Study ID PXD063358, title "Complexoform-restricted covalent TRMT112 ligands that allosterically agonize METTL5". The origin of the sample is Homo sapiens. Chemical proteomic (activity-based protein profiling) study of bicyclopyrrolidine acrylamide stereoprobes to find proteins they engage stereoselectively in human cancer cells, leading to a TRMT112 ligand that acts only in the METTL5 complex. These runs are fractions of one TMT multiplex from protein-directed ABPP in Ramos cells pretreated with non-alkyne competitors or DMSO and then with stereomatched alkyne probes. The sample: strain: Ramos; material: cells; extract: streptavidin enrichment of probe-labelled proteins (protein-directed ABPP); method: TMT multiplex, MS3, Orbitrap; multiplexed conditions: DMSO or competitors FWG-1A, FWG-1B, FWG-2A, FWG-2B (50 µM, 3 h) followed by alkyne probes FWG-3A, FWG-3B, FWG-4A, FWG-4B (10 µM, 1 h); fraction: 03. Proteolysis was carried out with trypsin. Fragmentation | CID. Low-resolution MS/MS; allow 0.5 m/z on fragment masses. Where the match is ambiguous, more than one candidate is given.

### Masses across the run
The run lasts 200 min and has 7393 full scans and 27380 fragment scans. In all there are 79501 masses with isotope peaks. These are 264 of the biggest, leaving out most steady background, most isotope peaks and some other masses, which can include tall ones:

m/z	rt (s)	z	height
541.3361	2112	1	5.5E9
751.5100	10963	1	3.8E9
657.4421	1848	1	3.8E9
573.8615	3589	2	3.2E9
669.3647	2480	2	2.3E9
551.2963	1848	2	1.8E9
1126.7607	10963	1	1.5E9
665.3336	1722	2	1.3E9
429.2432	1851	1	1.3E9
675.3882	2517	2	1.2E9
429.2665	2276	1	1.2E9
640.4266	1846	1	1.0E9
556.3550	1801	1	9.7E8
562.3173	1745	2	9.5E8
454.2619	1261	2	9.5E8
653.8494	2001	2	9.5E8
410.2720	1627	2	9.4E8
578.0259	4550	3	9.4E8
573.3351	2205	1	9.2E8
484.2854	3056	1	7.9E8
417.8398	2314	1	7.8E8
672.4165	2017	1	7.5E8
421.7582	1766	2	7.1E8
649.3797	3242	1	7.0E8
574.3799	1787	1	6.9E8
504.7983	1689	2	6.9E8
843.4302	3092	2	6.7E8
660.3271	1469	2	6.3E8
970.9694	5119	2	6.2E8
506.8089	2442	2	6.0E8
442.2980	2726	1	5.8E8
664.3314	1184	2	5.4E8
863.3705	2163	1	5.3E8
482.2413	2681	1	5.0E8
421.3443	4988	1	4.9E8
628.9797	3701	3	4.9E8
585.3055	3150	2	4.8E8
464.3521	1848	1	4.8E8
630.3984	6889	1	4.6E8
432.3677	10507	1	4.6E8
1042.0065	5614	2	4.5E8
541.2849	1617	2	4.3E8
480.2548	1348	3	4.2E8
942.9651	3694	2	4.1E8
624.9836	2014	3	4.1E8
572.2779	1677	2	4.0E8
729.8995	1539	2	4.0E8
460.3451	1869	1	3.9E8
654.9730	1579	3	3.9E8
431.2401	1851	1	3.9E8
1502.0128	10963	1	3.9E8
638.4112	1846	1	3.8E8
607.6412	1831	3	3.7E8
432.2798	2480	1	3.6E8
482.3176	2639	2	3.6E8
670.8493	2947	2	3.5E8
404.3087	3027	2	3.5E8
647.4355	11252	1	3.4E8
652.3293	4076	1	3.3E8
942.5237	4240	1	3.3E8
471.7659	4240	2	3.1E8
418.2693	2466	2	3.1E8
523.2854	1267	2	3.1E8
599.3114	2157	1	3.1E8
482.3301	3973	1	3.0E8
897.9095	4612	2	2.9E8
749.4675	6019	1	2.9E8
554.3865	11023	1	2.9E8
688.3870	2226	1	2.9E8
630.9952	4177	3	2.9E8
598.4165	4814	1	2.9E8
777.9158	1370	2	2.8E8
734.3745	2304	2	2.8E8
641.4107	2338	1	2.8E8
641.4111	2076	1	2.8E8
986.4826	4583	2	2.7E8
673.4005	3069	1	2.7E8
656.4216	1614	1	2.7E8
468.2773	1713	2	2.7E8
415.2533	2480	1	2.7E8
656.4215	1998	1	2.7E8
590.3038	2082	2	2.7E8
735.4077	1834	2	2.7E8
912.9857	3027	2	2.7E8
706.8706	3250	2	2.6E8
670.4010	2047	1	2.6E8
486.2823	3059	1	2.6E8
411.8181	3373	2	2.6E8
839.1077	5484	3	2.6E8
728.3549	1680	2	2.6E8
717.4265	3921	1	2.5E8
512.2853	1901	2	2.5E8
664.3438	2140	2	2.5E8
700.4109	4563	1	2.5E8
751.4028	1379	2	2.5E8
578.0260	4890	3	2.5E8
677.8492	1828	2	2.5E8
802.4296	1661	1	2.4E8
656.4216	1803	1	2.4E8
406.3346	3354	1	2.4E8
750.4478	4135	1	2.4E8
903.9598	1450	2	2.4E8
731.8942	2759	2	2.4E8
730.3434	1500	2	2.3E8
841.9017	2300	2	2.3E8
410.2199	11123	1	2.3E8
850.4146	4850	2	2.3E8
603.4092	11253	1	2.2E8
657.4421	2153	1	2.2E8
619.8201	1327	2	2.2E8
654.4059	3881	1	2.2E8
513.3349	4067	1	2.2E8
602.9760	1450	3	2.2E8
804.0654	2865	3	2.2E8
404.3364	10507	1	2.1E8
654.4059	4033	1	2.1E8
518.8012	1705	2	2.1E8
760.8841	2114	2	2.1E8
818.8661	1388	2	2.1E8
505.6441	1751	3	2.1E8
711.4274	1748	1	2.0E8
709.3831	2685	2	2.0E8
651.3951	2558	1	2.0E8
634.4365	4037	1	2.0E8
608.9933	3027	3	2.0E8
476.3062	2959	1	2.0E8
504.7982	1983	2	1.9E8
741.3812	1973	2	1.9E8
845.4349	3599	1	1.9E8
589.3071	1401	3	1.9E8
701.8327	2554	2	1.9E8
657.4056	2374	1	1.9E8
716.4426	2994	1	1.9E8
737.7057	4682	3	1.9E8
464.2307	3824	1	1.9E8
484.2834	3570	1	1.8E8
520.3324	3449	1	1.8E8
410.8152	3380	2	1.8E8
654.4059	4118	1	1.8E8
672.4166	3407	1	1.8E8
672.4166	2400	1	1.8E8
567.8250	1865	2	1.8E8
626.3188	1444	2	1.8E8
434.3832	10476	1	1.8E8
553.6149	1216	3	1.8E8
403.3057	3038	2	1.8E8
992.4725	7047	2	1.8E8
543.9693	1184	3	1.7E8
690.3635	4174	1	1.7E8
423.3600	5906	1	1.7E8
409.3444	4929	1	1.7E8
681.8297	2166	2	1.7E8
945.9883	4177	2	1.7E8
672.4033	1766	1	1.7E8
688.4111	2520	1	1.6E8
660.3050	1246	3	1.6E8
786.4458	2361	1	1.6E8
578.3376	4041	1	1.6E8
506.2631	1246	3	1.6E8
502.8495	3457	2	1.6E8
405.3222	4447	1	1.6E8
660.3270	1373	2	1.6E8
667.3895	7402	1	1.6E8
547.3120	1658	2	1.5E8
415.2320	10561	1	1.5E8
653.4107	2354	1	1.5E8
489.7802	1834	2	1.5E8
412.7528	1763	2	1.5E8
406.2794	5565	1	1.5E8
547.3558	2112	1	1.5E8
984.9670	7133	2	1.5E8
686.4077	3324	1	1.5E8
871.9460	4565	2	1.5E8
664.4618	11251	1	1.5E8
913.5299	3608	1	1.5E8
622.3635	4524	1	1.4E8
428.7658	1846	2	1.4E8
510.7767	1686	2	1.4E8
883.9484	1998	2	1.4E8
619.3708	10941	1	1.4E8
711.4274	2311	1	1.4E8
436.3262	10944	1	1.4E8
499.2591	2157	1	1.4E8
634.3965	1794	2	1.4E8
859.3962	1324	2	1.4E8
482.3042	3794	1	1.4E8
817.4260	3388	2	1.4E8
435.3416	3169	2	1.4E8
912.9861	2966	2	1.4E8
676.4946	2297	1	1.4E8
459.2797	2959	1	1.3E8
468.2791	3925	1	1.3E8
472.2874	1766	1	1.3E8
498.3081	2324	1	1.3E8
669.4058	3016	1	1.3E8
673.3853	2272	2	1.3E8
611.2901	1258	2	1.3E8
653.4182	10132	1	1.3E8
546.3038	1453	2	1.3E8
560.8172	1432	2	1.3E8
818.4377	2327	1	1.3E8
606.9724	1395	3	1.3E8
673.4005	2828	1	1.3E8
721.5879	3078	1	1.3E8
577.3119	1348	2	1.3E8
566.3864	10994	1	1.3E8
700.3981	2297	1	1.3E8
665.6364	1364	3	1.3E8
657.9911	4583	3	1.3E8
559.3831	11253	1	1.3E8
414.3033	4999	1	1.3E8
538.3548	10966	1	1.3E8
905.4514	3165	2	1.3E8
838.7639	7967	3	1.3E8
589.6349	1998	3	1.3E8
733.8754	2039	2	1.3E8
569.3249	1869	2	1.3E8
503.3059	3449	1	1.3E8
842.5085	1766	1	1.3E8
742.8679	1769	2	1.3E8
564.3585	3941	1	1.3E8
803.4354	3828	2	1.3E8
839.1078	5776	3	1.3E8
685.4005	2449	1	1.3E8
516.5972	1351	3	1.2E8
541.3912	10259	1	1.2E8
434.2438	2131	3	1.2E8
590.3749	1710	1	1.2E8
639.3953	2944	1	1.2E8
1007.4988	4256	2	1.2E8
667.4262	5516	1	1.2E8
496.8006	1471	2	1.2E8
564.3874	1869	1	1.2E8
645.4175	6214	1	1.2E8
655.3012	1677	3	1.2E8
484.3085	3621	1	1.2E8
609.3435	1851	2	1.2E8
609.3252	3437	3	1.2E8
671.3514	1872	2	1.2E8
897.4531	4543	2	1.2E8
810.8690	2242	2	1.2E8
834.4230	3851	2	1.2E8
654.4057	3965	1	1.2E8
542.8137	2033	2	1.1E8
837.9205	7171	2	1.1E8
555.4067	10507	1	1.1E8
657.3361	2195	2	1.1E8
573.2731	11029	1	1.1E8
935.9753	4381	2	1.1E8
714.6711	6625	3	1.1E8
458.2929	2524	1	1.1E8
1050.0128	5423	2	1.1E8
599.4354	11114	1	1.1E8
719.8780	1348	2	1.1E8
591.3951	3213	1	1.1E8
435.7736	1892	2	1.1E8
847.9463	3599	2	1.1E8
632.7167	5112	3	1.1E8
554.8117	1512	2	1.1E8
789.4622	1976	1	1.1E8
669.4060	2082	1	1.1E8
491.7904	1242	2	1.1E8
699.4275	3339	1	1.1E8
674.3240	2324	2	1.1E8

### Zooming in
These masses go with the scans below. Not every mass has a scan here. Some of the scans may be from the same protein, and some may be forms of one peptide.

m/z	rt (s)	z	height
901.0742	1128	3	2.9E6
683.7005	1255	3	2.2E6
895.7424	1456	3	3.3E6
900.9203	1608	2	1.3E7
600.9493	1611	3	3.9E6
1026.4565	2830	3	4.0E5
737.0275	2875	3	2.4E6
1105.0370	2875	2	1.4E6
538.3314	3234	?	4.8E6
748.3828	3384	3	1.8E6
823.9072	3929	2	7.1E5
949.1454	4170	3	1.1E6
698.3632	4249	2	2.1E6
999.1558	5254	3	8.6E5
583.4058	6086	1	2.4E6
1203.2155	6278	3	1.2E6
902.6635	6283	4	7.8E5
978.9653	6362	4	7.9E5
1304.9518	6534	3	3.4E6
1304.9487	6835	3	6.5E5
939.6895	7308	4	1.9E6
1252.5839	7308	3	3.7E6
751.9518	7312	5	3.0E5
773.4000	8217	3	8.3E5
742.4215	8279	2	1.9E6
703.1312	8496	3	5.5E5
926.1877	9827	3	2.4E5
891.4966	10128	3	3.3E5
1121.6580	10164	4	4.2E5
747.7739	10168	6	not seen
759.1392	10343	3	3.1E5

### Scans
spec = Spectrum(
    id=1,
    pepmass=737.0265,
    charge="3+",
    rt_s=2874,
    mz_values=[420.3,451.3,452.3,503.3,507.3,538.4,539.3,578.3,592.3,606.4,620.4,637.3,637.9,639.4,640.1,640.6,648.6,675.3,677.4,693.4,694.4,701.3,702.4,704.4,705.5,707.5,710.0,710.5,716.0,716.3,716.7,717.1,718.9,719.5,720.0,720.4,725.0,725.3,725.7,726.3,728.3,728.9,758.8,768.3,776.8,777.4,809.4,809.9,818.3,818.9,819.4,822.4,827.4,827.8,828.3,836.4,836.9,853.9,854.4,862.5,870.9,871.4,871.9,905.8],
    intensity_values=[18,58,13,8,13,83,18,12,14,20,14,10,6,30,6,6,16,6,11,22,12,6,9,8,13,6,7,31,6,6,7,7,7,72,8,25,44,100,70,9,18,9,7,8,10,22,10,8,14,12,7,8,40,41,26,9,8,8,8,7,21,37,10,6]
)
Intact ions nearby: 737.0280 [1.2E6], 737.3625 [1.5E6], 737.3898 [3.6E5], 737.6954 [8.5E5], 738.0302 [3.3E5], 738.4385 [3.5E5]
Assignments:
* 538.4 = y2
* 451.3 = y1
* 827.4 = y5 or b15-H2O++
* 639.4 = y3
* 539.3 = y2 isotope
* 592.3 = b5
* 452.3 = y1 isotope
* 637.3 = y9++
* 836.4 = b15++
* 758.8 = y11++
* 675.3 = b6-H2O
Likeliest peptide: TYVDLTNEETTDSTTSK(+304.21) [fairly high]

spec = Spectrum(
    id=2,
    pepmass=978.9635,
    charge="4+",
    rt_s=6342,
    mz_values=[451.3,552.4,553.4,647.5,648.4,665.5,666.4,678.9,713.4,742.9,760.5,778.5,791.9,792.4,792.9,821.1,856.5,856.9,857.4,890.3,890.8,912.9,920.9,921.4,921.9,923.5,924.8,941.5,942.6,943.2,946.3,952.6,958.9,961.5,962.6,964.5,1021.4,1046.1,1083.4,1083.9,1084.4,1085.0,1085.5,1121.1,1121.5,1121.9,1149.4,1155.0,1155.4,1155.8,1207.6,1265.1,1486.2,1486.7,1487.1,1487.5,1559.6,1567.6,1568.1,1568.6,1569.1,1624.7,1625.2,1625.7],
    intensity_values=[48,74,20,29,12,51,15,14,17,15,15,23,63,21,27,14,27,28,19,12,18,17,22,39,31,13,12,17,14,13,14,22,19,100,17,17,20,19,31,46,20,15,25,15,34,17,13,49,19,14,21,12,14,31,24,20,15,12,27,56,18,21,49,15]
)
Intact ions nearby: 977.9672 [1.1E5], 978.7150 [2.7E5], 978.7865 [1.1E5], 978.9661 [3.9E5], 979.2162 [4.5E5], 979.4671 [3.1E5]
Assignments:
* 552.4 = y2
* 1568.6 = b23++
* 665.5 = y3
* 1625.2 = b24++
* 451.3 = y1
* 921.4 = b12++
* 1486.7 = b22++
* 647.5 = y3-H2O
* 856.9 = b11++
* 1085.5 = b15++
* 778.5 = y4
* 1207.6 = b17++
* 792.4 = b10++
* 553.4 = y2 isotope
* 1021.4 = b14++
* 941.5 = y5
* 760.5 = y4-H2O
* 742.9 = b9++
* 666.4 = y3 isotope
* 678.9 = b8++
* 923.5 = y5-H2O
* 1265.1 = b18++
* 648.4 = y3-H2O isotope
Likeliest peptide: (+304.21)-RQ(+0.98)DEDYDEQVEESLQDEDDNDVYILTK(+304.21) [medium]; (+304.21)-RQDEDYDEQ(+0.98)VEESLQDEDDNDVYILTK(+304.21) [very low]
The site of the modification is ambiguous.

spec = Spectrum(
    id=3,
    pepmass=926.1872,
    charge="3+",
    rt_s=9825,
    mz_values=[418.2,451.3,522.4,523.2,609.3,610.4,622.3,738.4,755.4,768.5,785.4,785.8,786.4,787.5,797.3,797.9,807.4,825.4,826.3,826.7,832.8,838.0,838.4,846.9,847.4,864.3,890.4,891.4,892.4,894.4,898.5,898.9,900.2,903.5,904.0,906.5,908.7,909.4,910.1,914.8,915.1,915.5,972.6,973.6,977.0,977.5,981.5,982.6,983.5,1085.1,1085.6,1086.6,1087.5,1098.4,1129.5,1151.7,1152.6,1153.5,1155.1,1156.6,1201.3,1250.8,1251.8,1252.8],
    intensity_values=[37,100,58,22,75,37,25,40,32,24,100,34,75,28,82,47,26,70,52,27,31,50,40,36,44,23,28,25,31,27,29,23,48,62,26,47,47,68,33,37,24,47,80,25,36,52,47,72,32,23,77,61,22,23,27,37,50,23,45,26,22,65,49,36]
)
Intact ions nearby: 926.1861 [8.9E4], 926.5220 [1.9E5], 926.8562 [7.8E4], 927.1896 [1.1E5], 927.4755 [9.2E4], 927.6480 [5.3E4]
Assignments:
* 785.4 = b4
* 451.3 = y1
* 797.3 = b13++
* 972.6 = y6
* 1085.6 = y7
* 609.3 = y3
* 825.4 = y5
* 1250.8 = b9
* 903.5 = b15++
* 1086.6 = y7 isotope
* 522.4 = y2
* 1251.8 = b9 isotope
* 981.5 = b6
* 738.4 = y4
* 610.4 = y3 isotope
* 1151.7 = b8
* 418.2 = b1
* 898.5 = y15++
* 807.4 = y5-H2O
* 973.6 = y6 isotope
* 622.3 = b3
* 768.5 = b12++
* 1085.1 = b18++
* 523.2 = y2 isotope
Likeliest peptide: (+304.21)-IFGYPVGIVGNNGVLFSESAK(+304.21) [high]

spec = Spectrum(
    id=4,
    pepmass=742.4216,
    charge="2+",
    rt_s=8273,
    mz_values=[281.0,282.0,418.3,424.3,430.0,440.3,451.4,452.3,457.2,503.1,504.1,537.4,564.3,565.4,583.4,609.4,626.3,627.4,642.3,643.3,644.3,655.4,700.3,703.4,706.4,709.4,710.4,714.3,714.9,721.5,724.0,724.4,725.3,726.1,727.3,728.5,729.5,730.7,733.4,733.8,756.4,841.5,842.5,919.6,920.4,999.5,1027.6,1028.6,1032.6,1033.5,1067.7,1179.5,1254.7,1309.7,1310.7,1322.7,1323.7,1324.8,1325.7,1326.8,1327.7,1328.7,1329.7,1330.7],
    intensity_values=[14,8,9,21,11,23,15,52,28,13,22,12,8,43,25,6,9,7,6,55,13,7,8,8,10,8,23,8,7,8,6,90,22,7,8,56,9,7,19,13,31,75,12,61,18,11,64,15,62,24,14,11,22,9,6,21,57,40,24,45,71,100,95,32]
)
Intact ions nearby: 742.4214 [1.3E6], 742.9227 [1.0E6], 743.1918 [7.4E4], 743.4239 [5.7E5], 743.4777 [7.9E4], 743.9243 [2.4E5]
Assignments:
* 841.5 = b4
* 1027.6 = b5
* 1032.6 = y8
* 919.6 = y7
* 728.5 = b3
* 643.3 = y5
* 452.3 = b1
* 565.4 = b2
* 756.4 = y6
* 457.2 = y4
* 1033.5 = y8 isotope
* 710.4 = b3-H2O
* 440.3 = y4-NH3
* 424.3 = a1
* 733.4 = parent-H2O++
* 920.4 = y7 isotope
* 1028.6 = b5 isotope
* 644.3 = y5 isotope
* 842.5 = b4 isotope
* 537.4 = a2
* 626.3 = y5-NH3
* 1309.7 = b8
* 729.5 = b3 isotope
* 700.3 = a3
* 1310.7 = b8 isotope
Likeliest peptide: (+304.21)-FLYIWPNAR [high]

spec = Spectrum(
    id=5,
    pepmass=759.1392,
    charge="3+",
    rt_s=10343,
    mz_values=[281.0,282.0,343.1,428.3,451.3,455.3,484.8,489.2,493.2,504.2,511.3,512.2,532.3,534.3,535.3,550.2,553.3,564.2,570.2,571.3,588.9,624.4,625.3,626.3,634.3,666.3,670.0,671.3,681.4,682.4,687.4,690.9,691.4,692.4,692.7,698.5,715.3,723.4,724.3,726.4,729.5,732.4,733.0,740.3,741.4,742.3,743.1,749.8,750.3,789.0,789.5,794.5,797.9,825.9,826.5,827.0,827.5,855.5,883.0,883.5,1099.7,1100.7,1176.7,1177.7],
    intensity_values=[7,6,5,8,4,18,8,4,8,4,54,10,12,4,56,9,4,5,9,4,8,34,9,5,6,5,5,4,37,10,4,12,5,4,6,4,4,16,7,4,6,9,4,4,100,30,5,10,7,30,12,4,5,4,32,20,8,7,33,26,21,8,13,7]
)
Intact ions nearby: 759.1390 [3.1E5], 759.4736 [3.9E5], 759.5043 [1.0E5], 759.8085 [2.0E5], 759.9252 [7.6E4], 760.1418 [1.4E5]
Assignments:
* 741.4 = b12++
* 511.3 = y5
* 681.4 = y7
* 624.4 = y6
* 883.0 = b15++
* 826.5 = b14++
* 789.0 = b13-H2O++
* 1099.7 = b8
* 1176.7 = y12
* 690.9 = b11++
* 512.2 = y5 isotope
* 682.4 = y7 isotope
* 732.4 = b12-H2O++
* 625.3 = y6 isotope
* 493.2 = y5-H2O
* 588.9 = y12++
* 1100.7 = b8 isotope
* 1177.7 = y12 isotope
* 855.5 = b6-H2O
* 343.1 = y3
* 687.4 = b4
* 794.5 = y8
* 489.2 = b2
Likeliest peptide: (+304.21)-ALPTVSLLPAITLGLPAPAR [fairly high]

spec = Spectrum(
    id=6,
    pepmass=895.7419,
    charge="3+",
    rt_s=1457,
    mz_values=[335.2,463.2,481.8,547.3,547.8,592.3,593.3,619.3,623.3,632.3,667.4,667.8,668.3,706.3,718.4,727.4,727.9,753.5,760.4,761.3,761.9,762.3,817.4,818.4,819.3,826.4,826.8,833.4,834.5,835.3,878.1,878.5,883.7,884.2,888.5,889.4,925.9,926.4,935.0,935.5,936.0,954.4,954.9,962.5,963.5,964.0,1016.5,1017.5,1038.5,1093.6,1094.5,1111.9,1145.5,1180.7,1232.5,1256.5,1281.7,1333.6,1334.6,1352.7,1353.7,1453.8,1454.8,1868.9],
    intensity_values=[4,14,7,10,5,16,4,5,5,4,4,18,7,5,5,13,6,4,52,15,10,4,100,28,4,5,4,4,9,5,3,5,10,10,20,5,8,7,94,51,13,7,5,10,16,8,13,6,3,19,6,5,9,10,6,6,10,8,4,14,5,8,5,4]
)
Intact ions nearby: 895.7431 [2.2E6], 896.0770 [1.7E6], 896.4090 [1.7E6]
Assignments:
* 817.4 = y7
* 935.0 = b15++
* 760.4 = y6
* 818.4 = y7 isotope
* 888.5 = y8
* 1093.6 = b7
* 592.3 = y4
* 963.5 = b16++
* 761.3 = y6 isotope
* 1352.7 = b10
* 463.2 = y3
* 1016.5 = y9
* 727.4 = b11++
* 962.5 = b6
* 1180.7 = b8
* 1281.7 = b9
* 761.9 = b12-H2O++
* 547.3 = b7++
* 834.5 = b5
* 1145.5 = y10
* 925.9 = b15-H2O++
* 1453.8 = b11
* 1333.6 = y12
* 954.4 = b16-H2O++
* 481.8 = b6++
* 1232.5 = y11
* 1094.5 = b7 isotope
* 1017.5 = y9 isotope
* 826.4 = b13-H2O++
* 1353.7 = b10 isotope
* 889.4 = y8 isotope
* 1454.8 = b11 isotope
* 718.4 = b11-H2O++
* 619.3 = b3
* 706.3 = b4
* 835.3 = b5 isotope
* 335.2 = y2
* 667.4 = y12++
* 753.5 = y14++
* 1868.9 = b15
* 593.3 = y4 isotope
* 1038.5 = b18-H2O++
Likeliest peptide: (+304.21)-GQESQQMSTATSEQAGPAEQC(+57.02)R [high]

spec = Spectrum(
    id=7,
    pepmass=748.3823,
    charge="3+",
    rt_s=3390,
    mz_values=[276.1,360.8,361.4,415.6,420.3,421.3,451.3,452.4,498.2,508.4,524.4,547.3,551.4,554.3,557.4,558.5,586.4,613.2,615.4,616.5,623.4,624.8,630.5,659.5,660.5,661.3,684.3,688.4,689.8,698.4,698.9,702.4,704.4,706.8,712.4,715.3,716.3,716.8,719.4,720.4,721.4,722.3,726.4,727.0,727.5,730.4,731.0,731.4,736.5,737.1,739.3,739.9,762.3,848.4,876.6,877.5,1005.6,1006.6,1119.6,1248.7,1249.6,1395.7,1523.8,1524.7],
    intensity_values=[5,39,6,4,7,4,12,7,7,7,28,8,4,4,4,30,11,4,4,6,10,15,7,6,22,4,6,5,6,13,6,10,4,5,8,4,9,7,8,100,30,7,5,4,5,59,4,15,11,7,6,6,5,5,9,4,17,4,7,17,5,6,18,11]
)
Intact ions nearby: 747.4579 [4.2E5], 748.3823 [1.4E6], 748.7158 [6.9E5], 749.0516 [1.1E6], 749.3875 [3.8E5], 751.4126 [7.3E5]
Assignments:
* 720.4 = y4
* 360.8 = y4++
* 721.4 = y4 isotope
* 660.5 = b3
* 1523.8 = b10
* 1005.6 = b6
* 1248.7 = b8
* 624.8 = b8++
* 698.4 = b9++
* 451.3 = y1
* 1524.7 = b10 isotope
* 623.4 = y3
* 702.4 = y4-H2O
* 876.6 = b5
* 547.3 = b2
* 1119.6 = b7
* 508.4 = y2
* 739.9 = y10-H2O++
* 1395.7 = b9
* 684.3 = y9++
* 1249.6 = b8 isotope
* 762.3 = b10++
* 1006.6 = b6 isotope
* 661.3 = b3 isotope
* 877.5 = b5 isotope
* 551.4 = b7-H2O++
Likeliest peptide: (+304.21)-EILSEENEM(+15.99)QPN(+0.98)GK(+304.21) [high]

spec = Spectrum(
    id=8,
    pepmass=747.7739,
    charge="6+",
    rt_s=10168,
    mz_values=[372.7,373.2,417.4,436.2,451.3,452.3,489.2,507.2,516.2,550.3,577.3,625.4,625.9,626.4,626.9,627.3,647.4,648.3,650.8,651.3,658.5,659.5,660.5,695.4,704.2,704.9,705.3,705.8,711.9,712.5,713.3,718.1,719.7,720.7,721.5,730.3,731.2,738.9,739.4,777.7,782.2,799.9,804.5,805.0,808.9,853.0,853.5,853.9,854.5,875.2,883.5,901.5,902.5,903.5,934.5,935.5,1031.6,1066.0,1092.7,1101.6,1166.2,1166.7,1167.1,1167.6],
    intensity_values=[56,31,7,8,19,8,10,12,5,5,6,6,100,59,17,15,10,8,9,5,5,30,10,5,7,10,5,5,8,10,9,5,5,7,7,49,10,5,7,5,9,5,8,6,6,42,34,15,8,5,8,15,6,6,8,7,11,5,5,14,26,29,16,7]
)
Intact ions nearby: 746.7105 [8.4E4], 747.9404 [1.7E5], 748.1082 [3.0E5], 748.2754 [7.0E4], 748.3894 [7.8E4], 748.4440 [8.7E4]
Assignments:
* 625.9 = y9++
* 372.7 = y4++
* 853.0 = b10++
* 659.5 = b3
* 1166.7 = b16++
* 451.3 = y1
* 901.5 = b11++
* 1031.6 = b6
* 647.4 = y3
* 704.9 = y11++
* 660.5 = b3 isotope
* 452.3 = y1 isotope
* 550.3 = y2
Likeliest peptide: (+304.21)-LLQPFQPGSK(+304.21)PPFLATPPLPPLQSAPPPSQPPVK(+304.21) [fairly high]

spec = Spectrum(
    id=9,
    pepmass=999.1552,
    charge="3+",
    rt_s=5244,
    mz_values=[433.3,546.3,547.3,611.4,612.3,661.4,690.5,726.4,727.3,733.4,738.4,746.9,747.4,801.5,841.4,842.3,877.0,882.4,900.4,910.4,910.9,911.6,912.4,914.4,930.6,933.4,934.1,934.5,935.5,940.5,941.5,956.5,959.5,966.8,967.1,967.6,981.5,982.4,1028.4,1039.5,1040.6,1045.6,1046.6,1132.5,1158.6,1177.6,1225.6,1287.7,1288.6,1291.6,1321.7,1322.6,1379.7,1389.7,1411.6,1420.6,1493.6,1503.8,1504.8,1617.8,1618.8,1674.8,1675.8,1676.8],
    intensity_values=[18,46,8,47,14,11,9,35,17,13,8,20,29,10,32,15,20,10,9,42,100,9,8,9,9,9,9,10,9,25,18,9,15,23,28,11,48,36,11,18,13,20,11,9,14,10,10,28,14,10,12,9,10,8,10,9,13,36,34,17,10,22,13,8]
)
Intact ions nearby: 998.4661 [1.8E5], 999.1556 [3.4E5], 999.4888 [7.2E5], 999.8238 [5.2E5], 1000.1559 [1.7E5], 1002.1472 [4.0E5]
Assignments:
* 611.4 = y5
* 546.3 = b2
* 910.4 = y18-H2O++
* 1503.8 = b11
* 726.4 = y6
* 1504.8 = b11 isotope
* 841.4 = y7
* 1287.7 = b9
* 967.1 = y19-H2O++
* 940.5 = y8
* 1674.8 = b14
* 1045.6 = b7
* 746.9 = y15++
* 1039.5 = y9
* 941.5 = y8 isotope
* 433.3 = b1
* 1617.8 = b13
* 727.3 = y6 isotope
* 842.3 = y7 isotope
* 612.3 = y5 isotope
* 1158.6 = b8
* 1288.6 = b9 isotope
* 1040.6 = y9 isotope
* 1675.8 = b14 isotope
* 1321.7 = y12
* 1046.6 = b7 isotope
* 661.4 = y12++
* 1028.4 = b18++ or b7-NH3
* 1411.6 = b25++
* 1618.8 = b13 isotope
* 801.5 = b5
* 1225.6 = y24++
* 1322.6 = y12 isotope
* 930.6 = b6
* 547.3 = b2 isotope
Likeliest peptide: (+304.21)-QIPSAEDLETDGGGPGQVVDDGLEHR [high]

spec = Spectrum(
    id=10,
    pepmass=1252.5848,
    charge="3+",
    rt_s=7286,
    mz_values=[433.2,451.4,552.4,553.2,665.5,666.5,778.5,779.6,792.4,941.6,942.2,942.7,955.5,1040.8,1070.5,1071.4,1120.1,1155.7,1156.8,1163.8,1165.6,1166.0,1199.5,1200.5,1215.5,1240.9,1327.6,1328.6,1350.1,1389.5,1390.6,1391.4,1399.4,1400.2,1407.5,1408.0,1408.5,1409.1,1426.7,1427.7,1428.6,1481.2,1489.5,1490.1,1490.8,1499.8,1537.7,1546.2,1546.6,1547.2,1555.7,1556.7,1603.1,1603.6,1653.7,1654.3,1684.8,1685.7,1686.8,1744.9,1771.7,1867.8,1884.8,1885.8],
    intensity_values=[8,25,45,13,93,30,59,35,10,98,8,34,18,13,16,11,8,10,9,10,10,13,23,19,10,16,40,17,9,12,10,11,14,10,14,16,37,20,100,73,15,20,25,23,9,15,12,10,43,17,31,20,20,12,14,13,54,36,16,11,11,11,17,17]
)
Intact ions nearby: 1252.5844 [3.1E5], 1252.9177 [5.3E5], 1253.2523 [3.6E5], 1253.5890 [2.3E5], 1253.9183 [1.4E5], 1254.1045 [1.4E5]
Assignments:
* 1426.7 = b9
* 941.6 = y5
* 665.5 = y3
* 1427.7 = b9 isotope
* 778.5 = y4
* 1684.8 = b11
* 552.4 = y2
* 1546.6 = b23++
* 1327.6 = b8
* 1408.5 = b21++
* 1685.7 = b11 isotope
* 779.6 = y4 isotope
* 1555.7 = b10
* 666.5 = y3 isotope
* 1489.5 = b22++
* 451.4 = y1
* 1199.5 = b7
* 1556.7 = b10 isotope
* 1603.1 = b24++
* 1200.5 = b7 isotope
* 955.5 = b5
* 1328.6 = b8 isotope
* 1884.8 = b13
* 1885.8 = b13 isotope
* 1070.5 = b6
* 1499.8 = y10
* 553.2 = y2 isotope
* 1040.8 = y6
* 1166.0 = y17++
* 1867.8 = b13-NH3
* 1071.4 = b6 isotope
* 1771.7 = b12
* 1215.5 = y18++
* 1155.7 = y7
* 792.4 = b4
* 1120.1 = b16-H2O++
* 433.2 = b1
Likeliest peptide: (+304.21)-QDEDYDEQVEESLQDEDDNDVYILTK(+304.21) [high]

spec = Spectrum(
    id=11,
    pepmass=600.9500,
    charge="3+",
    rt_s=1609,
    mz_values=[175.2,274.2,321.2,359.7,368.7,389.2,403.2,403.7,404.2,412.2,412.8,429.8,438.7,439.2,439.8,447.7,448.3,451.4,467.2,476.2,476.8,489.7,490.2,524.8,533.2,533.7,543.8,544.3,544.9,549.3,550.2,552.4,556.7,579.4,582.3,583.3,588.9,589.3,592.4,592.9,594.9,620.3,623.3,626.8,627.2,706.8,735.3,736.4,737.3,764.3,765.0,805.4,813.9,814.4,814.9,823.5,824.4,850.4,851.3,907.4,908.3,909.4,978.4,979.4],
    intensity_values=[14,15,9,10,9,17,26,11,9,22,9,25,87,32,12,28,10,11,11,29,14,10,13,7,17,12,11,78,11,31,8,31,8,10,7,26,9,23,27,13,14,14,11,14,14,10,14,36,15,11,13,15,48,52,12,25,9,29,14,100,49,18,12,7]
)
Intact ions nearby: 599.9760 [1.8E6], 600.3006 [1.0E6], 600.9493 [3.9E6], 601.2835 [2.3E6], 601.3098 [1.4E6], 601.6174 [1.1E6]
Assignments:
* 907.4 = y8
* 438.7 = b7-H2O++
* 814.4 = b14++
* 908.3 = y8 isotope
* 736.4 = b5
* 549.3 = y4
* 850.4 = y7
* 476.2 = b8++
* 447.7 = b7++
* 823.5 = b6
* 389.2 = y3
* 533.2 = y10++
* 274.2 = y2
* 737.3 = b5 isotope
* 735.3 = y6
* 851.3 = y7 isotope
* 626.8 = b11++
* 620.3 = y5
* 175.2 = y1
* 490.2 = y9++
* 978.4 = y9
* 764.3 = b13++
* 451.4 = a2
* 623.3 = b4
* 706.8 = b12++
* 824.4 = b6 isotope
* 550.2 = y4 isotope
* 582.3 = b10-H2O++
* 979.4 = y9 isotope
Likeliest peptide: (+304.21)-SSGSLSAGDDAC(+57.02)DVR [high]

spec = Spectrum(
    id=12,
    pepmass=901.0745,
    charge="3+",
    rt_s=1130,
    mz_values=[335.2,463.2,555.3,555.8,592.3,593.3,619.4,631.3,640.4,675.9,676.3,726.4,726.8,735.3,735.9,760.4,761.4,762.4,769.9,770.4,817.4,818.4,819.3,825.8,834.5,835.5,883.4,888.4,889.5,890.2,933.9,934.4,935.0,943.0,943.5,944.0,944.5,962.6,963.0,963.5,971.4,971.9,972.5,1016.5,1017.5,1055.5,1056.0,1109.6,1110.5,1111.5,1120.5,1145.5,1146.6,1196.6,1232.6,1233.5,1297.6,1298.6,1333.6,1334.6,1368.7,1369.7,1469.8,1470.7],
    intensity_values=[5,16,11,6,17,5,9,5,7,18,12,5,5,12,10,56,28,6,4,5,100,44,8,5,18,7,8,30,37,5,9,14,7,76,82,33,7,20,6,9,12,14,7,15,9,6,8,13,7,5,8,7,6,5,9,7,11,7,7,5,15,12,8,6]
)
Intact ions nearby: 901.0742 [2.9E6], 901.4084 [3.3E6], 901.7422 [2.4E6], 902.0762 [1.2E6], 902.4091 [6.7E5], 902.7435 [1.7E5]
Compared with scan 6, this peptide measures about 16.00 Da heavier. The peaks in common include scan 6's y4, y6, y7, y8, y9, y10, y11 and y12. Moved by the same mass, divided by the ion's charge: scan 6's b7 to 1109.6, b7++ to 555.3, b8 to 1196.6, b9 to 1297.6, b10 to 1368.7.
Assignments:
* 817.4 = y7
* 943.0 = b15++
* 760.4 = y6
* 818.4 = y7 isotope
* 888.4 = y8
* 761.4 = y6 isotope
* 962.6 = b6
* 834.5 = b5
* 592.3 = y4
* 463.2 = y3
* 1368.7 = b10
* 1016.5 = y9
* 971.9 = b16++
* 1109.6 = b7
* 735.3 = b11++
* 1369.7 = b10 isotope
* 1297.6 = b9
* 555.3 = b7++
* 1232.6 = y11
* 619.4 = b3
* 933.9 = b15-H2O++
* 1017.5 = y9 isotope
* 1469.8 = b11
* 1333.6 = y12
* 1145.5 = y10
* 1110.5 = b7 isotope
* 1233.5 = y11 isotope
* 1298.6 = b9 isotope
* 835.5 = b5 isotope
* 1470.7 = b11 isotope
* 1146.6 = y10 isotope
* 1055.5 = b18++
* 1196.6 = b8
* 1334.6 = y12 isotope
* 335.2 = y2
* 593.3 = y4 isotope
* 726.4 = b11-H2O++
* 769.9 = b12-H2O++
Likeliest peptide: (+304.21)-GQESQQM(+15.99)STATSEQAGPAEQC(+57.02)R [high]

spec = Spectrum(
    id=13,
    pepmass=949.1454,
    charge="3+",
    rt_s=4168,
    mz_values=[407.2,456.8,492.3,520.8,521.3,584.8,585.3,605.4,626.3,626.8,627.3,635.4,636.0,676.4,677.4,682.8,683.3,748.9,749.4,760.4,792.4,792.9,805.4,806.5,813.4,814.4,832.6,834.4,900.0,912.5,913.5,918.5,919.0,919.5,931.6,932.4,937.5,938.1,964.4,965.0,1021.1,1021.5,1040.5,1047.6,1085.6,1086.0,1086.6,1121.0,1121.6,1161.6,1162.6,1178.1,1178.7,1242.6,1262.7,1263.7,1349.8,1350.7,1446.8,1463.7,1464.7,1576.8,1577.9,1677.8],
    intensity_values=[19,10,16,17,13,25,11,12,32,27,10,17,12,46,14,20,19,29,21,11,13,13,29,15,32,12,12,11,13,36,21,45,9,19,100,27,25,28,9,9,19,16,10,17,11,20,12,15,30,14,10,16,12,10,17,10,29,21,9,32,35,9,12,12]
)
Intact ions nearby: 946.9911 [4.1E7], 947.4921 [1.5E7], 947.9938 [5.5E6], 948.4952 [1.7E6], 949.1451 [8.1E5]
Assignments:
* 676.4 = y6 or b3
* 918.5 = y8
* 912.5 = b5
* 1464.7 = y13 isotope
* 1463.7 = y13
* 813.4 = b4
* 1349.8 = y12
* 748.9 = b10++
* 805.4 = y7
* 584.8 = b7++
* 1350.7 = y12 isotope
* 913.5 = b5 isotope
* 407.2 = b4++
* 1021.1 = b15++
* 1262.7 = y11
* 635.4 = b8++
* 1047.6 = y9
* 520.8 = b6++
* 492.3 = y4
* 806.5 = y7 isotope
* 1121.0 = b17++
* 1161.6 = y10
* 792.4 = b11++
* 900.0 = b13++
* 814.4 = b4 isotope
* 1677.8 = y15
* 605.4 = y5
* 1085.6 = y19++ or b16++
* 1263.7 = y11 isotope
* 456.8 = b5++
* 1162.6 = y10 isotope
* 1242.6 = b19++
* 1040.5 = b6
* 1576.8 = y14
* 964.4 = b14++
Likeliest peptide: (+304.21)-ENQHVQQTLNSTNEIEALETSR [high]

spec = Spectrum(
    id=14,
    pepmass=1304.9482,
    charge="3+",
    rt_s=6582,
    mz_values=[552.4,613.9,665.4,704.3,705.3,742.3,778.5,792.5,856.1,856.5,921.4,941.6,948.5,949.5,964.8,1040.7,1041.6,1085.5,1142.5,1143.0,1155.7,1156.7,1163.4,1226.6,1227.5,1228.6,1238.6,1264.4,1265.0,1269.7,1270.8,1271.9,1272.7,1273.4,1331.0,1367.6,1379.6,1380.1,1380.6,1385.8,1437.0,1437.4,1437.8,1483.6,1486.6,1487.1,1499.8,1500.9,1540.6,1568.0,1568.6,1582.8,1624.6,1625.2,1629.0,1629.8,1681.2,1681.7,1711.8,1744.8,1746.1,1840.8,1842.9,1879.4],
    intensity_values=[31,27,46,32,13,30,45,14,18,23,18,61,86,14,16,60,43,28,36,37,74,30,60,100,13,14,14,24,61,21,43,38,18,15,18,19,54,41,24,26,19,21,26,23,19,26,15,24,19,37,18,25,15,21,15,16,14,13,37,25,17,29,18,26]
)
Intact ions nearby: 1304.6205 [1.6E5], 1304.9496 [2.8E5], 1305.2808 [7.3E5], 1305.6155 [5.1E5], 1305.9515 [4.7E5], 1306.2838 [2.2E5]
Against scan 10, this peptide measures about 157.09 Da heavier. Recurring here: scan 10's y2, y3, y4, y5, y6 and y7. Shifted by that mass, divided by the ion's charge: that scan's b21++ to 1486.6 (b22++ here), b22++ to 1568.0 (b23++ here), b24++ to 1681.2 (b25++ here).
Assignments:
* 1226.6 = b7
* 948.5 = b5
* 1155.7 = y7
* 941.6 = y5
* 1265.0 = b18++
* 1040.7 = y6
* 1379.6 = b20++
* 665.4 = y3
* 778.5 = y4
* 1270.8 = y8
* 1041.6 = y6 isotope
* 1271.9 = y8 isotope
* 1568.0 = b23++
* 1711.8 = b11
* 1142.5 = b16++
* 704.3 = b3
* 552.4 = y2
* 1156.7 = y7 isotope
* 742.3 = b9++
* 1840.8 = b12
* 613.9 = b7++
* 1385.8 = y9
* 1744.8 = y12
* 1582.8 = b10
* 1500.9 = y10
* 856.5 = b11++
* 1483.6 = b9
* 1437.4 = b21++
* 1486.6 = b22++
* 1540.6 = y23++
* 964.8 = b13++
* 1629.8 = y11
* 1624.6 = b24++
* 949.5 = b5 isotope
* 1681.2 = b25++
* 705.3 = b3 isotope
* 1227.5 = b7 isotope
Likeliest peptide: (+304.21)-RQDEDYDEQVEESLQDEDDN(+0.98)DVYILTK(+304.21) [fairly high]

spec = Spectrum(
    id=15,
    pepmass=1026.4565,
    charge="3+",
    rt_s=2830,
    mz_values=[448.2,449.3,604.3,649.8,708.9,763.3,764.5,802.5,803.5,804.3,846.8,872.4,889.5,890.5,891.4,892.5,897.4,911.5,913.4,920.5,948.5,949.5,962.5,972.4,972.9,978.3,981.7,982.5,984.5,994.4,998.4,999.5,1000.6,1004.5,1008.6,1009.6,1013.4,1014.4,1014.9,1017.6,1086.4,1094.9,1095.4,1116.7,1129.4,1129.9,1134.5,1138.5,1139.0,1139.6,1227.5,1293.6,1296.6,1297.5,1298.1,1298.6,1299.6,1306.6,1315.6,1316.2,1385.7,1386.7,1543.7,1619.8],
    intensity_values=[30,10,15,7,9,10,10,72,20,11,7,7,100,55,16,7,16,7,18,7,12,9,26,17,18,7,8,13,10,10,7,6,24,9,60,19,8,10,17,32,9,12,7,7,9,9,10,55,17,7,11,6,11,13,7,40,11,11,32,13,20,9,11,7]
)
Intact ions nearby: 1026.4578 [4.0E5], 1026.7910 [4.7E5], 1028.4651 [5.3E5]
Assignments:
* 889.5 = y8
* 802.5 = y7
* 1138.5 = b20++
* 1298.6 = b10
* 1315.6 = b24++
* 1017.6 = y9
* 448.2 = y3
* 1000.6 = y9-NH3
* 803.5 = y7 isotope
* 1385.7 = b11
* 972.4 = b17-H2O++
* 897.4 = b6
* 604.3 = y5
* 1094.9 = b19++
* 1227.5 = b9
* 1306.6 = b24-H2O++
* 1299.6 = b10 isotope
* 1543.7 = b13
* 984.5 = b7
* 449.3 = y3 isotope
* 1386.7 = b11 isotope
* 1116.7 = y10
* 872.4 = y8-NH3
* 846.8 = y16++
Likeliest peptide: (+304.21)-M(+15.99)GSDGESDQASGTSSDEVQSPTGVC(+57.02)LR [fairly high]

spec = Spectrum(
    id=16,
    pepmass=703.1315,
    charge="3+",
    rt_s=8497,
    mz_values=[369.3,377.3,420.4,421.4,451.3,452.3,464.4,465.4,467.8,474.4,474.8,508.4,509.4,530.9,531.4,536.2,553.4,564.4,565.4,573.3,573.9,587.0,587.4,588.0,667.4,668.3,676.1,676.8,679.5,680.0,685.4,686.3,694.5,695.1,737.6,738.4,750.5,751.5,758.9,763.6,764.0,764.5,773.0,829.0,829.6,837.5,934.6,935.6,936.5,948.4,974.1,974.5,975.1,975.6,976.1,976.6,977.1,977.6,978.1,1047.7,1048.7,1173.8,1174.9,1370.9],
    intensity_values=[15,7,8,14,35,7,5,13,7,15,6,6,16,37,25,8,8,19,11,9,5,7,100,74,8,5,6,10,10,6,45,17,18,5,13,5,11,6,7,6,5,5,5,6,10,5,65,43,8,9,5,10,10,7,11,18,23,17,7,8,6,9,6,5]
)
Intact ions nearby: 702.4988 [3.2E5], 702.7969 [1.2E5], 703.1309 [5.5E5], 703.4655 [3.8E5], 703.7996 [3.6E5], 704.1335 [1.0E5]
Assignments:
* 587.4 = b5++
* 934.6 = y5
* 935.6 = y5 isotope
* 530.9 = b4++
* 451.3 = y1
* 564.4 = y2
* 369.3 = b1++
* 474.4 = b3++
* 737.6 = b1
* 750.5 = y3
* 679.5 = b7++
* 1173.8 = b5
* 1047.7 = y6
* 452.3 = y1 isotope
* 467.8 = y5++
* 829.0 = b9++
* 1174.9 = b5 isotope
* 763.6 = b8-H2O++
* 751.5 = y3 isotope
* 1048.7 = y6 isotope
* 837.5 = y4
* 1370.9 = y9
* 738.4 = b1 isotope
Likeliest peptide: (+304.21)-K(+304.21)PILLPSWIK(+304.21) [high]

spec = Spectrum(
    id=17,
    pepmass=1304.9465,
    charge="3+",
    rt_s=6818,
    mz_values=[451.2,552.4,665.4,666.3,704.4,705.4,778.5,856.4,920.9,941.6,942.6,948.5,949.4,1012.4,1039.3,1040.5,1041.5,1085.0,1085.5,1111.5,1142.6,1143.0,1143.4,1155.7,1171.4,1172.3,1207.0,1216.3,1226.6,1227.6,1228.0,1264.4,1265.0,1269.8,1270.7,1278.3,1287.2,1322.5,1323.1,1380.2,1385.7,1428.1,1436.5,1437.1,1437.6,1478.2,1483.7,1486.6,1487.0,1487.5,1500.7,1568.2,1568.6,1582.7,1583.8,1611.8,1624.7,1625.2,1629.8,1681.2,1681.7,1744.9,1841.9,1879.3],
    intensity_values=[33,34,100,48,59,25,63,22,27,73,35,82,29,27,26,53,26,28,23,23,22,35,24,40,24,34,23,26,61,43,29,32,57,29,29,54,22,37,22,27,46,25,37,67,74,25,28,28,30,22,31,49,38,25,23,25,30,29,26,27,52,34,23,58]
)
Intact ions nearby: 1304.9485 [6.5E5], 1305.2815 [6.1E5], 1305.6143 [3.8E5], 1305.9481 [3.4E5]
Same precursor as scan 14, but 4 min later. Recurring here: scan 14's y5, y6, y7, y8, y9, y10, y11 and y12.
Assignments:
* 665.4 = y3
* 948.5 = b5
* 941.6 = y5
* 1437.1 = b21++
* 778.5 = y4
* 1226.6 = b7
* 704.4 = b3
* 1265.0 = b18++
* 1040.5 = y6
* 1681.7 = b25++
* 1568.2 = b23++
* 666.3 = y3 isotope
* 1385.7 = y9
* 1227.6 = b7 isotope
* 1155.7 = y7
* 1322.5 = b19++
* 942.6 = y5 isotope
* 1744.9 = y12
* 552.4 = y2
* 451.2 = y1
* 1500.7 = y10
* 1487.0 = b22++
* 1624.7 = b24++
* 949.4 = b5 isotope
* 1270.7 = y8
* 1085.0 = b15++
* 1012.4 = b14-NH3++ or b14-H2O++
* 920.9 = b12++
* 1041.5 = y6 isotope
* 1629.8 = y11
* 705.4 = b3 isotope
* 1428.1 = b21-H2O++
* 1582.7 = b10
* 1611.8 = y11-H2O
* 1207.0 = b17++
* 1583.8 = b10 isotope
* 1111.5 = b6
* 856.4 = b11++
* 1142.6 = b16++
Likeliest peptide: (+304.21)-RQDEDYDEQVEESLQDEDDN(+0.98)DVYILTK(+304.21) [fairly high]

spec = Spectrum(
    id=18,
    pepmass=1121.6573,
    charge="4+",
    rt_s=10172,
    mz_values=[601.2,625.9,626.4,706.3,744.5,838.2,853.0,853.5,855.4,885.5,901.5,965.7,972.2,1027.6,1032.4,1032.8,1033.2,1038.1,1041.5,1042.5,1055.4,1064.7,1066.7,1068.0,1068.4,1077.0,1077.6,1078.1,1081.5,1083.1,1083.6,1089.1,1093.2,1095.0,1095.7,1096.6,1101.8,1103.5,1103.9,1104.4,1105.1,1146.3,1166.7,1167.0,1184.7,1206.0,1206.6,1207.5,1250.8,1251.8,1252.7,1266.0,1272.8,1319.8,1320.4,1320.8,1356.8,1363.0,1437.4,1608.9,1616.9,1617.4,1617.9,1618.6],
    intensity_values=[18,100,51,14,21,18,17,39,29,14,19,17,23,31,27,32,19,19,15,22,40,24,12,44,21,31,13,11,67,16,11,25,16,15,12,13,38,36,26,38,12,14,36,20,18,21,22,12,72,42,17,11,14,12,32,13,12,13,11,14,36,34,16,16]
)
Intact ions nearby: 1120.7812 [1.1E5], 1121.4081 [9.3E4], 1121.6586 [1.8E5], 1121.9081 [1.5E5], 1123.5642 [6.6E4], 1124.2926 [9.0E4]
Assignments:
* 625.9 = y9++
* 1250.8 = y9
* 1251.8 = y9 isotope
* 853.5 = b10++
* 1616.9 = b25++
* 1166.7 = b16++
* 1027.6 = y17++
* 744.5 = y4
* 901.5 = b11++
* 885.5 = b5-H2O
* 1272.8 = b9
* 1319.8 = b19++
Likeliest peptide: (+304.21)-LLQPFQPGSK(+304.21)PPFLATPPLPPLQSAPPPSQPPVK(+304.21) via the M+2 peak [very low]; (+304.21)-LLQ(+0.98)PFQPGSK(+304.21)PPFLATPPLPPLQSAPPPSQPPVK(+304.21) via the M+1 peak [very low]; (+304.21)-LLQPFQ(+0.98)PGSK(+304.21)PPFLATPPLPPLQSAPPPSQPPVK(+304.21) via the M+1 peak [very low]
The extra dalton could be deamidation or an isotope peak.

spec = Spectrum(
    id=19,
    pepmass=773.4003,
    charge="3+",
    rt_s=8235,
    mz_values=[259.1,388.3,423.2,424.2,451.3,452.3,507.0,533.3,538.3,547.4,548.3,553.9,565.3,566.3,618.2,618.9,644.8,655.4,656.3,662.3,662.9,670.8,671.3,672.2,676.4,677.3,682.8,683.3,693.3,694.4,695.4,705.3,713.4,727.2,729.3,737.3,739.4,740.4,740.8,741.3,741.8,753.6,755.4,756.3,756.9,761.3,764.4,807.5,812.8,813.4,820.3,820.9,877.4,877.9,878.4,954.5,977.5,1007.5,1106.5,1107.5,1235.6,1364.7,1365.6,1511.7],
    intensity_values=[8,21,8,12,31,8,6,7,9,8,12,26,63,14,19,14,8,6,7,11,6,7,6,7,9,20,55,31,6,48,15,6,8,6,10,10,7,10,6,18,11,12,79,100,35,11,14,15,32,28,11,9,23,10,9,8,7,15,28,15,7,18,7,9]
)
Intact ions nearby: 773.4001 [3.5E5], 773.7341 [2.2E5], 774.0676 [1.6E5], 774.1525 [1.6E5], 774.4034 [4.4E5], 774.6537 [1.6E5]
Assignments:
* 756.3 = b10++
* 565.3 = y2
* 682.8 = b9++
* 694.4 = y3
* 812.8 = b11++
* 451.3 = y1
* 1106.5 = b7
* 553.9 = b7++
* 877.4 = b12++
* 677.3 = y3-NH3
* 618.2 = b8++
* 1364.7 = b9
* 1007.5 = b6
* 695.4 = y3 isotope
* 807.5 = y4
* 1107.5 = b7 isotope
* 566.3 = y2 isotope
* 548.3 = y2-NH3
* 820.3 = y11-NH3++ or y11-H2O++
* 662.3 = b3
* 676.4 = y3-H2O
* 1511.7 = b10
* 452.3 = y1 isotope
* 954.5 = y5
* 547.4 = y2-H2O
* 1365.6 = b9 isotope
* 533.3 = b2
* 656.3 = y8++
* 1235.6 = b8
Likeliest peptide: (+304.21)-DLETDEVEEFLENK(+304.21) [high]

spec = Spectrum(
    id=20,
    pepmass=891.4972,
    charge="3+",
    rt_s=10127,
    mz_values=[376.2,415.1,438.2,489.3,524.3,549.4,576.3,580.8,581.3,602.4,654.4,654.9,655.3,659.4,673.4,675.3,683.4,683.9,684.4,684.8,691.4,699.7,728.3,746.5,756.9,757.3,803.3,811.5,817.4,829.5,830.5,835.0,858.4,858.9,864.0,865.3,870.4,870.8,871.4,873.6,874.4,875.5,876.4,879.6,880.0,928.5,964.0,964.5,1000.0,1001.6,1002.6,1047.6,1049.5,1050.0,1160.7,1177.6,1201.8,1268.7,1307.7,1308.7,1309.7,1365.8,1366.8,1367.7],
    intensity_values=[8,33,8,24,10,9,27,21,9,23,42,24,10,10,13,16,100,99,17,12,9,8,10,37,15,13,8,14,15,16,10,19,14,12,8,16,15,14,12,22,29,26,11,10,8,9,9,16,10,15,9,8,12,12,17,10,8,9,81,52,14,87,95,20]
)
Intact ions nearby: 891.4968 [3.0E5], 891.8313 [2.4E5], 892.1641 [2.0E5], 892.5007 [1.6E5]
Assignments:
* 683.4 = y15++
* 1365.8 = y15
* 1307.7 = b10
* 1308.7 = b10 isotope
* 654.4 = b10++
* 746.5 = y8 or b5
* 576.3 = y6
* 489.3 = y5 or b2
* 602.4 = b3
* 1160.7 = b9
* 675.3 = y7
* 1001.6 = y11
* 817.4 = y9
* 756.9 = y16++
* 659.4 = b4
* 1177.6 = b22++
* 1000.0 = b18++
* 1268.7 = y14
* 1002.6 = y11 isotope
* 964.0 = y20++ or b17++
* 928.5 = b16++
* 1047.6 = b8
* 376.2 = b1
Likeliest peptide: (+304.21)-ALLGSM(+15.99)PGLM(+15.99)PPGLLAAAVSGLGSR [high]

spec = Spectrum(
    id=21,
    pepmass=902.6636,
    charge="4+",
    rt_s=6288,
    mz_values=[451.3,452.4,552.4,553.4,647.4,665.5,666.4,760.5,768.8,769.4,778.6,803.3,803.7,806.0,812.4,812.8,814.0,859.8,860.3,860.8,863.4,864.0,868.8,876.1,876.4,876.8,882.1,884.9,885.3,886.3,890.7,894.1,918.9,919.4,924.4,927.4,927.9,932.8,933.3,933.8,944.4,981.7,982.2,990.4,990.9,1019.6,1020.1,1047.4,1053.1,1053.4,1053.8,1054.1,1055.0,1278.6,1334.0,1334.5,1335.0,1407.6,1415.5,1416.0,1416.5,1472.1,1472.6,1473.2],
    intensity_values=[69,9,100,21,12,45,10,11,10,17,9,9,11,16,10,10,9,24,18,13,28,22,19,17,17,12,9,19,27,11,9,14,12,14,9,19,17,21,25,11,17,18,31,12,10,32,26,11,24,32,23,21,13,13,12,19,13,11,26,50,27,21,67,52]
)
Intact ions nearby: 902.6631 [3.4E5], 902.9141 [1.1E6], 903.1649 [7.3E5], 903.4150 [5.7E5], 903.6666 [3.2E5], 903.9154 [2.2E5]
Relative to scan 10, this peptide measures about 148.11 Da lighter. The peaks in common include that scan's y1, y2, y3 and y4. Moved by the same mass, divided by the ion's charge: that scan's b9 to 1278.6 (b10 here), b10 to 1407.6 (b11 here), b21++ to 1334.0 (b22++ here), b23++ to 1472.6 (b24++ here).
Assignments:
* 552.4 = y2
* 451.3 = y1
* 1472.6 = b24++
* 1416.0 = b23++
* 665.5 = y3
* 933.3 = b15++
* 553.4 = y2 isotope
* 868.8 = b14++
* 1278.6 = b10
* 647.4 = y3-H2O
* 990.4 = b16++
* 1334.0 = b22++
* 1407.6 = b11
* 768.8 = b12++
* 812.4 = b13++
* 666.4 = y3 isotope
* 778.6 = y4
* 452.4 = y1 isotope
* 803.3 = b13-H2O++
Likeliest peptide: RQDEDYDEQVEESLQDEDDNDVYILTK(+304.21) [high]

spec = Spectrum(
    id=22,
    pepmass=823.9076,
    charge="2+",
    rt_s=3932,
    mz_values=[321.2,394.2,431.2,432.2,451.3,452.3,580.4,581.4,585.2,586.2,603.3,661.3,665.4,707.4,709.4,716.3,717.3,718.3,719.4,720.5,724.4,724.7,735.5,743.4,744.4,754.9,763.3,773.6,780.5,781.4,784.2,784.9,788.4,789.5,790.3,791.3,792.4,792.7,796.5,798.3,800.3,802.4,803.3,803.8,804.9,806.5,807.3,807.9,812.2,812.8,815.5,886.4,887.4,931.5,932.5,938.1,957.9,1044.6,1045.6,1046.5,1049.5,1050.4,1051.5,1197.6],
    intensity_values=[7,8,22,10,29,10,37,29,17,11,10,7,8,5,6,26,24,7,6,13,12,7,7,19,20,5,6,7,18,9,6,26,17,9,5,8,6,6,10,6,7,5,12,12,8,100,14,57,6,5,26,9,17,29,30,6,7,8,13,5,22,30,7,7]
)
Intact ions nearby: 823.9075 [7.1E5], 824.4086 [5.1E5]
Assignments:
* 580.4 = y2
* 451.3 = y1
* 931.5 = y5
* 716.3 = b7
* 1049.5 = b10-H2O
* 743.4 = y3
* 585.2 = b6-H2O
* 603.3 = b6
* 452.3 = y1 isotope
* 886.4 = b9-H2O
* 1044.6 = y6
Likeliest peptide: (+42.01)-SDEASAITSYEK(+304.21) [fairly high]

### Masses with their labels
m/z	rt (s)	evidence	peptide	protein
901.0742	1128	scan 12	(+304.21)-GQESQQM(+15.99)STATSEQAGPAEQC(+57.02)R	BACH1
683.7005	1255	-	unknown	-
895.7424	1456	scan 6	(+304.21)-GQESQQMSTATSEQAGPAEQC(+57.02)R	BACH1
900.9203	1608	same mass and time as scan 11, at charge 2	(+304.21)-SSGSLSAGDDAC(+57.02)DVR	MARS2
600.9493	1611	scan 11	(+304.21)-SSGSLSAGDDAC(+57.02)DVR	MARS2
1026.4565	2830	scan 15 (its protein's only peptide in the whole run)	(+304.21)-M(+15.99)GSDGESDQASGTSSDEVQSPTGVC(+57.02)LR	CDK17 (rests on one peptide)
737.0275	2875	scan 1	TYVDLTNEETTDSTTSK(+304.21)	TDP2
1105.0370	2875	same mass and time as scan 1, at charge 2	TYVDLTNEETTDSTTSK(+304.21)	TDP2
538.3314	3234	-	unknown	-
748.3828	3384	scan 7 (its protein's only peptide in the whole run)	(+304.21)-EILSEENEM(+15.99)QPN(+0.98)GK(+304.21)	ACSL4 (rests on one peptide)
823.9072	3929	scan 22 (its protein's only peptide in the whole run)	(+42.01)-SDEASAITSYEK(+304.21)	FAM199X (rests on one peptide)
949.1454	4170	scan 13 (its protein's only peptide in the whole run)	(+304.21)-ENQHVQQTLNSTNEIEALETSR	FBXO5 (rests on one peptide)
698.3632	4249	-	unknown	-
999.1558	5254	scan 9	(+304.21)-QIPSAEDLETDGGGPGQVVDDGLEHR	HDAC7
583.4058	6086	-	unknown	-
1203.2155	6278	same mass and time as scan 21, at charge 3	RQDEDYDEQVEESLQDEDDNDVYILTK(+304.21)	IPO5
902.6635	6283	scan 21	RQDEDYDEQVEESLQDEDDNDVYILTK(+304.21)	IPO5
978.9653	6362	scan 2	(+304.21)-RQ(+0.98)DEDYDEQVEESLQDEDDNDVYILTK(+304.21) (site uncertain)	IPO5
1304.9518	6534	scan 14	(+304.21)-RQDEDYDEQVEESLQDEDDN(+0.98)DVYILTK(+304.21)	IPO5
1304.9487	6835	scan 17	(+304.21)-RQDEDYDEQVEESLQDEDDN(+0.98)DVYILTK(+304.21)	IPO5
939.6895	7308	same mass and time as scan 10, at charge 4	(+304.21)-QDEDYDEQVEESLQDEDDNDVYILTK(+304.21)	IPO5
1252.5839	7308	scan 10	(+304.21)-QDEDYDEQVEESLQDEDDNDVYILTK(+304.21)	IPO5
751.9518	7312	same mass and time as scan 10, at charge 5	(+304.21)-QDEDYDEQVEESLQDEDDNDVYILTK(+304.21)	IPO5
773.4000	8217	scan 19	(+304.21)-DLETDEVEEFLENK(+304.21)	BACH1
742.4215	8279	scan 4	(+304.21)-FLYIWPNAR	MCCC2
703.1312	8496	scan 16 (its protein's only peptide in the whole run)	(+304.21)-K(+304.21)PILLPSWIK(+304.21)	TOPBP1 (rests on one peptide)
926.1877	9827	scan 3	(+304.21)-IFGYPVGIVGNNGVLFSESAK(+304.21)	MCCC2
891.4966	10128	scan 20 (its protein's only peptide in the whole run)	(+304.21)-ALLGSM(+15.99)PGLM(+15.99)PPGLLAAAVSGLGSR	IRF2BP1 (rests on one peptide)
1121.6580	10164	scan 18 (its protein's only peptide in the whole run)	(+304.21)-LLQPFQPGSK(+304.21)PPFLATPPLPPLQSAPPPSQPPVK(+304.21) via the M+2 peak (only a guess)	BCL11A, if the peptide is right (rests on one peptide)
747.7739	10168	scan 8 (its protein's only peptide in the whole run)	(+304.21)-LLQPFQPGSK(+304.21)PPFLATPPLPPLQSAPPPSQPPVK(+304.21)	BCL11A (rests on one peptide)
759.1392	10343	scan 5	(+304.21)-ALPTVSLLPAITLGLPAPAR	HDAC7

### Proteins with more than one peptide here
- Scans 2, 10, 14, 17 and 21: 2 peptides of Importin-5 (IPO5, O00410). These scans cover residues 815-841 of its 1097 residues.
- Scans 3 and 4: 2 peptides of Methylcrotonoyl-CoA carboxylase beta chain, mitochondrial (MCCC2, Q9HCC0). These scans cover residues 362-382 and 461-469 of its 563 residues.
- Scans 5 and 9: 2 peptides of Histone deacetylase 7 (HDAC7, Q8WUI4). These scans cover residues 244-263 and 402-427 of its 952 residues.
- Scans 6, 12 and 19: 2 peptides of Transcription regulator protein BACH1 (BACH1, O14867). These scans cover residues 164-177 and 695-716 of its 736 residues.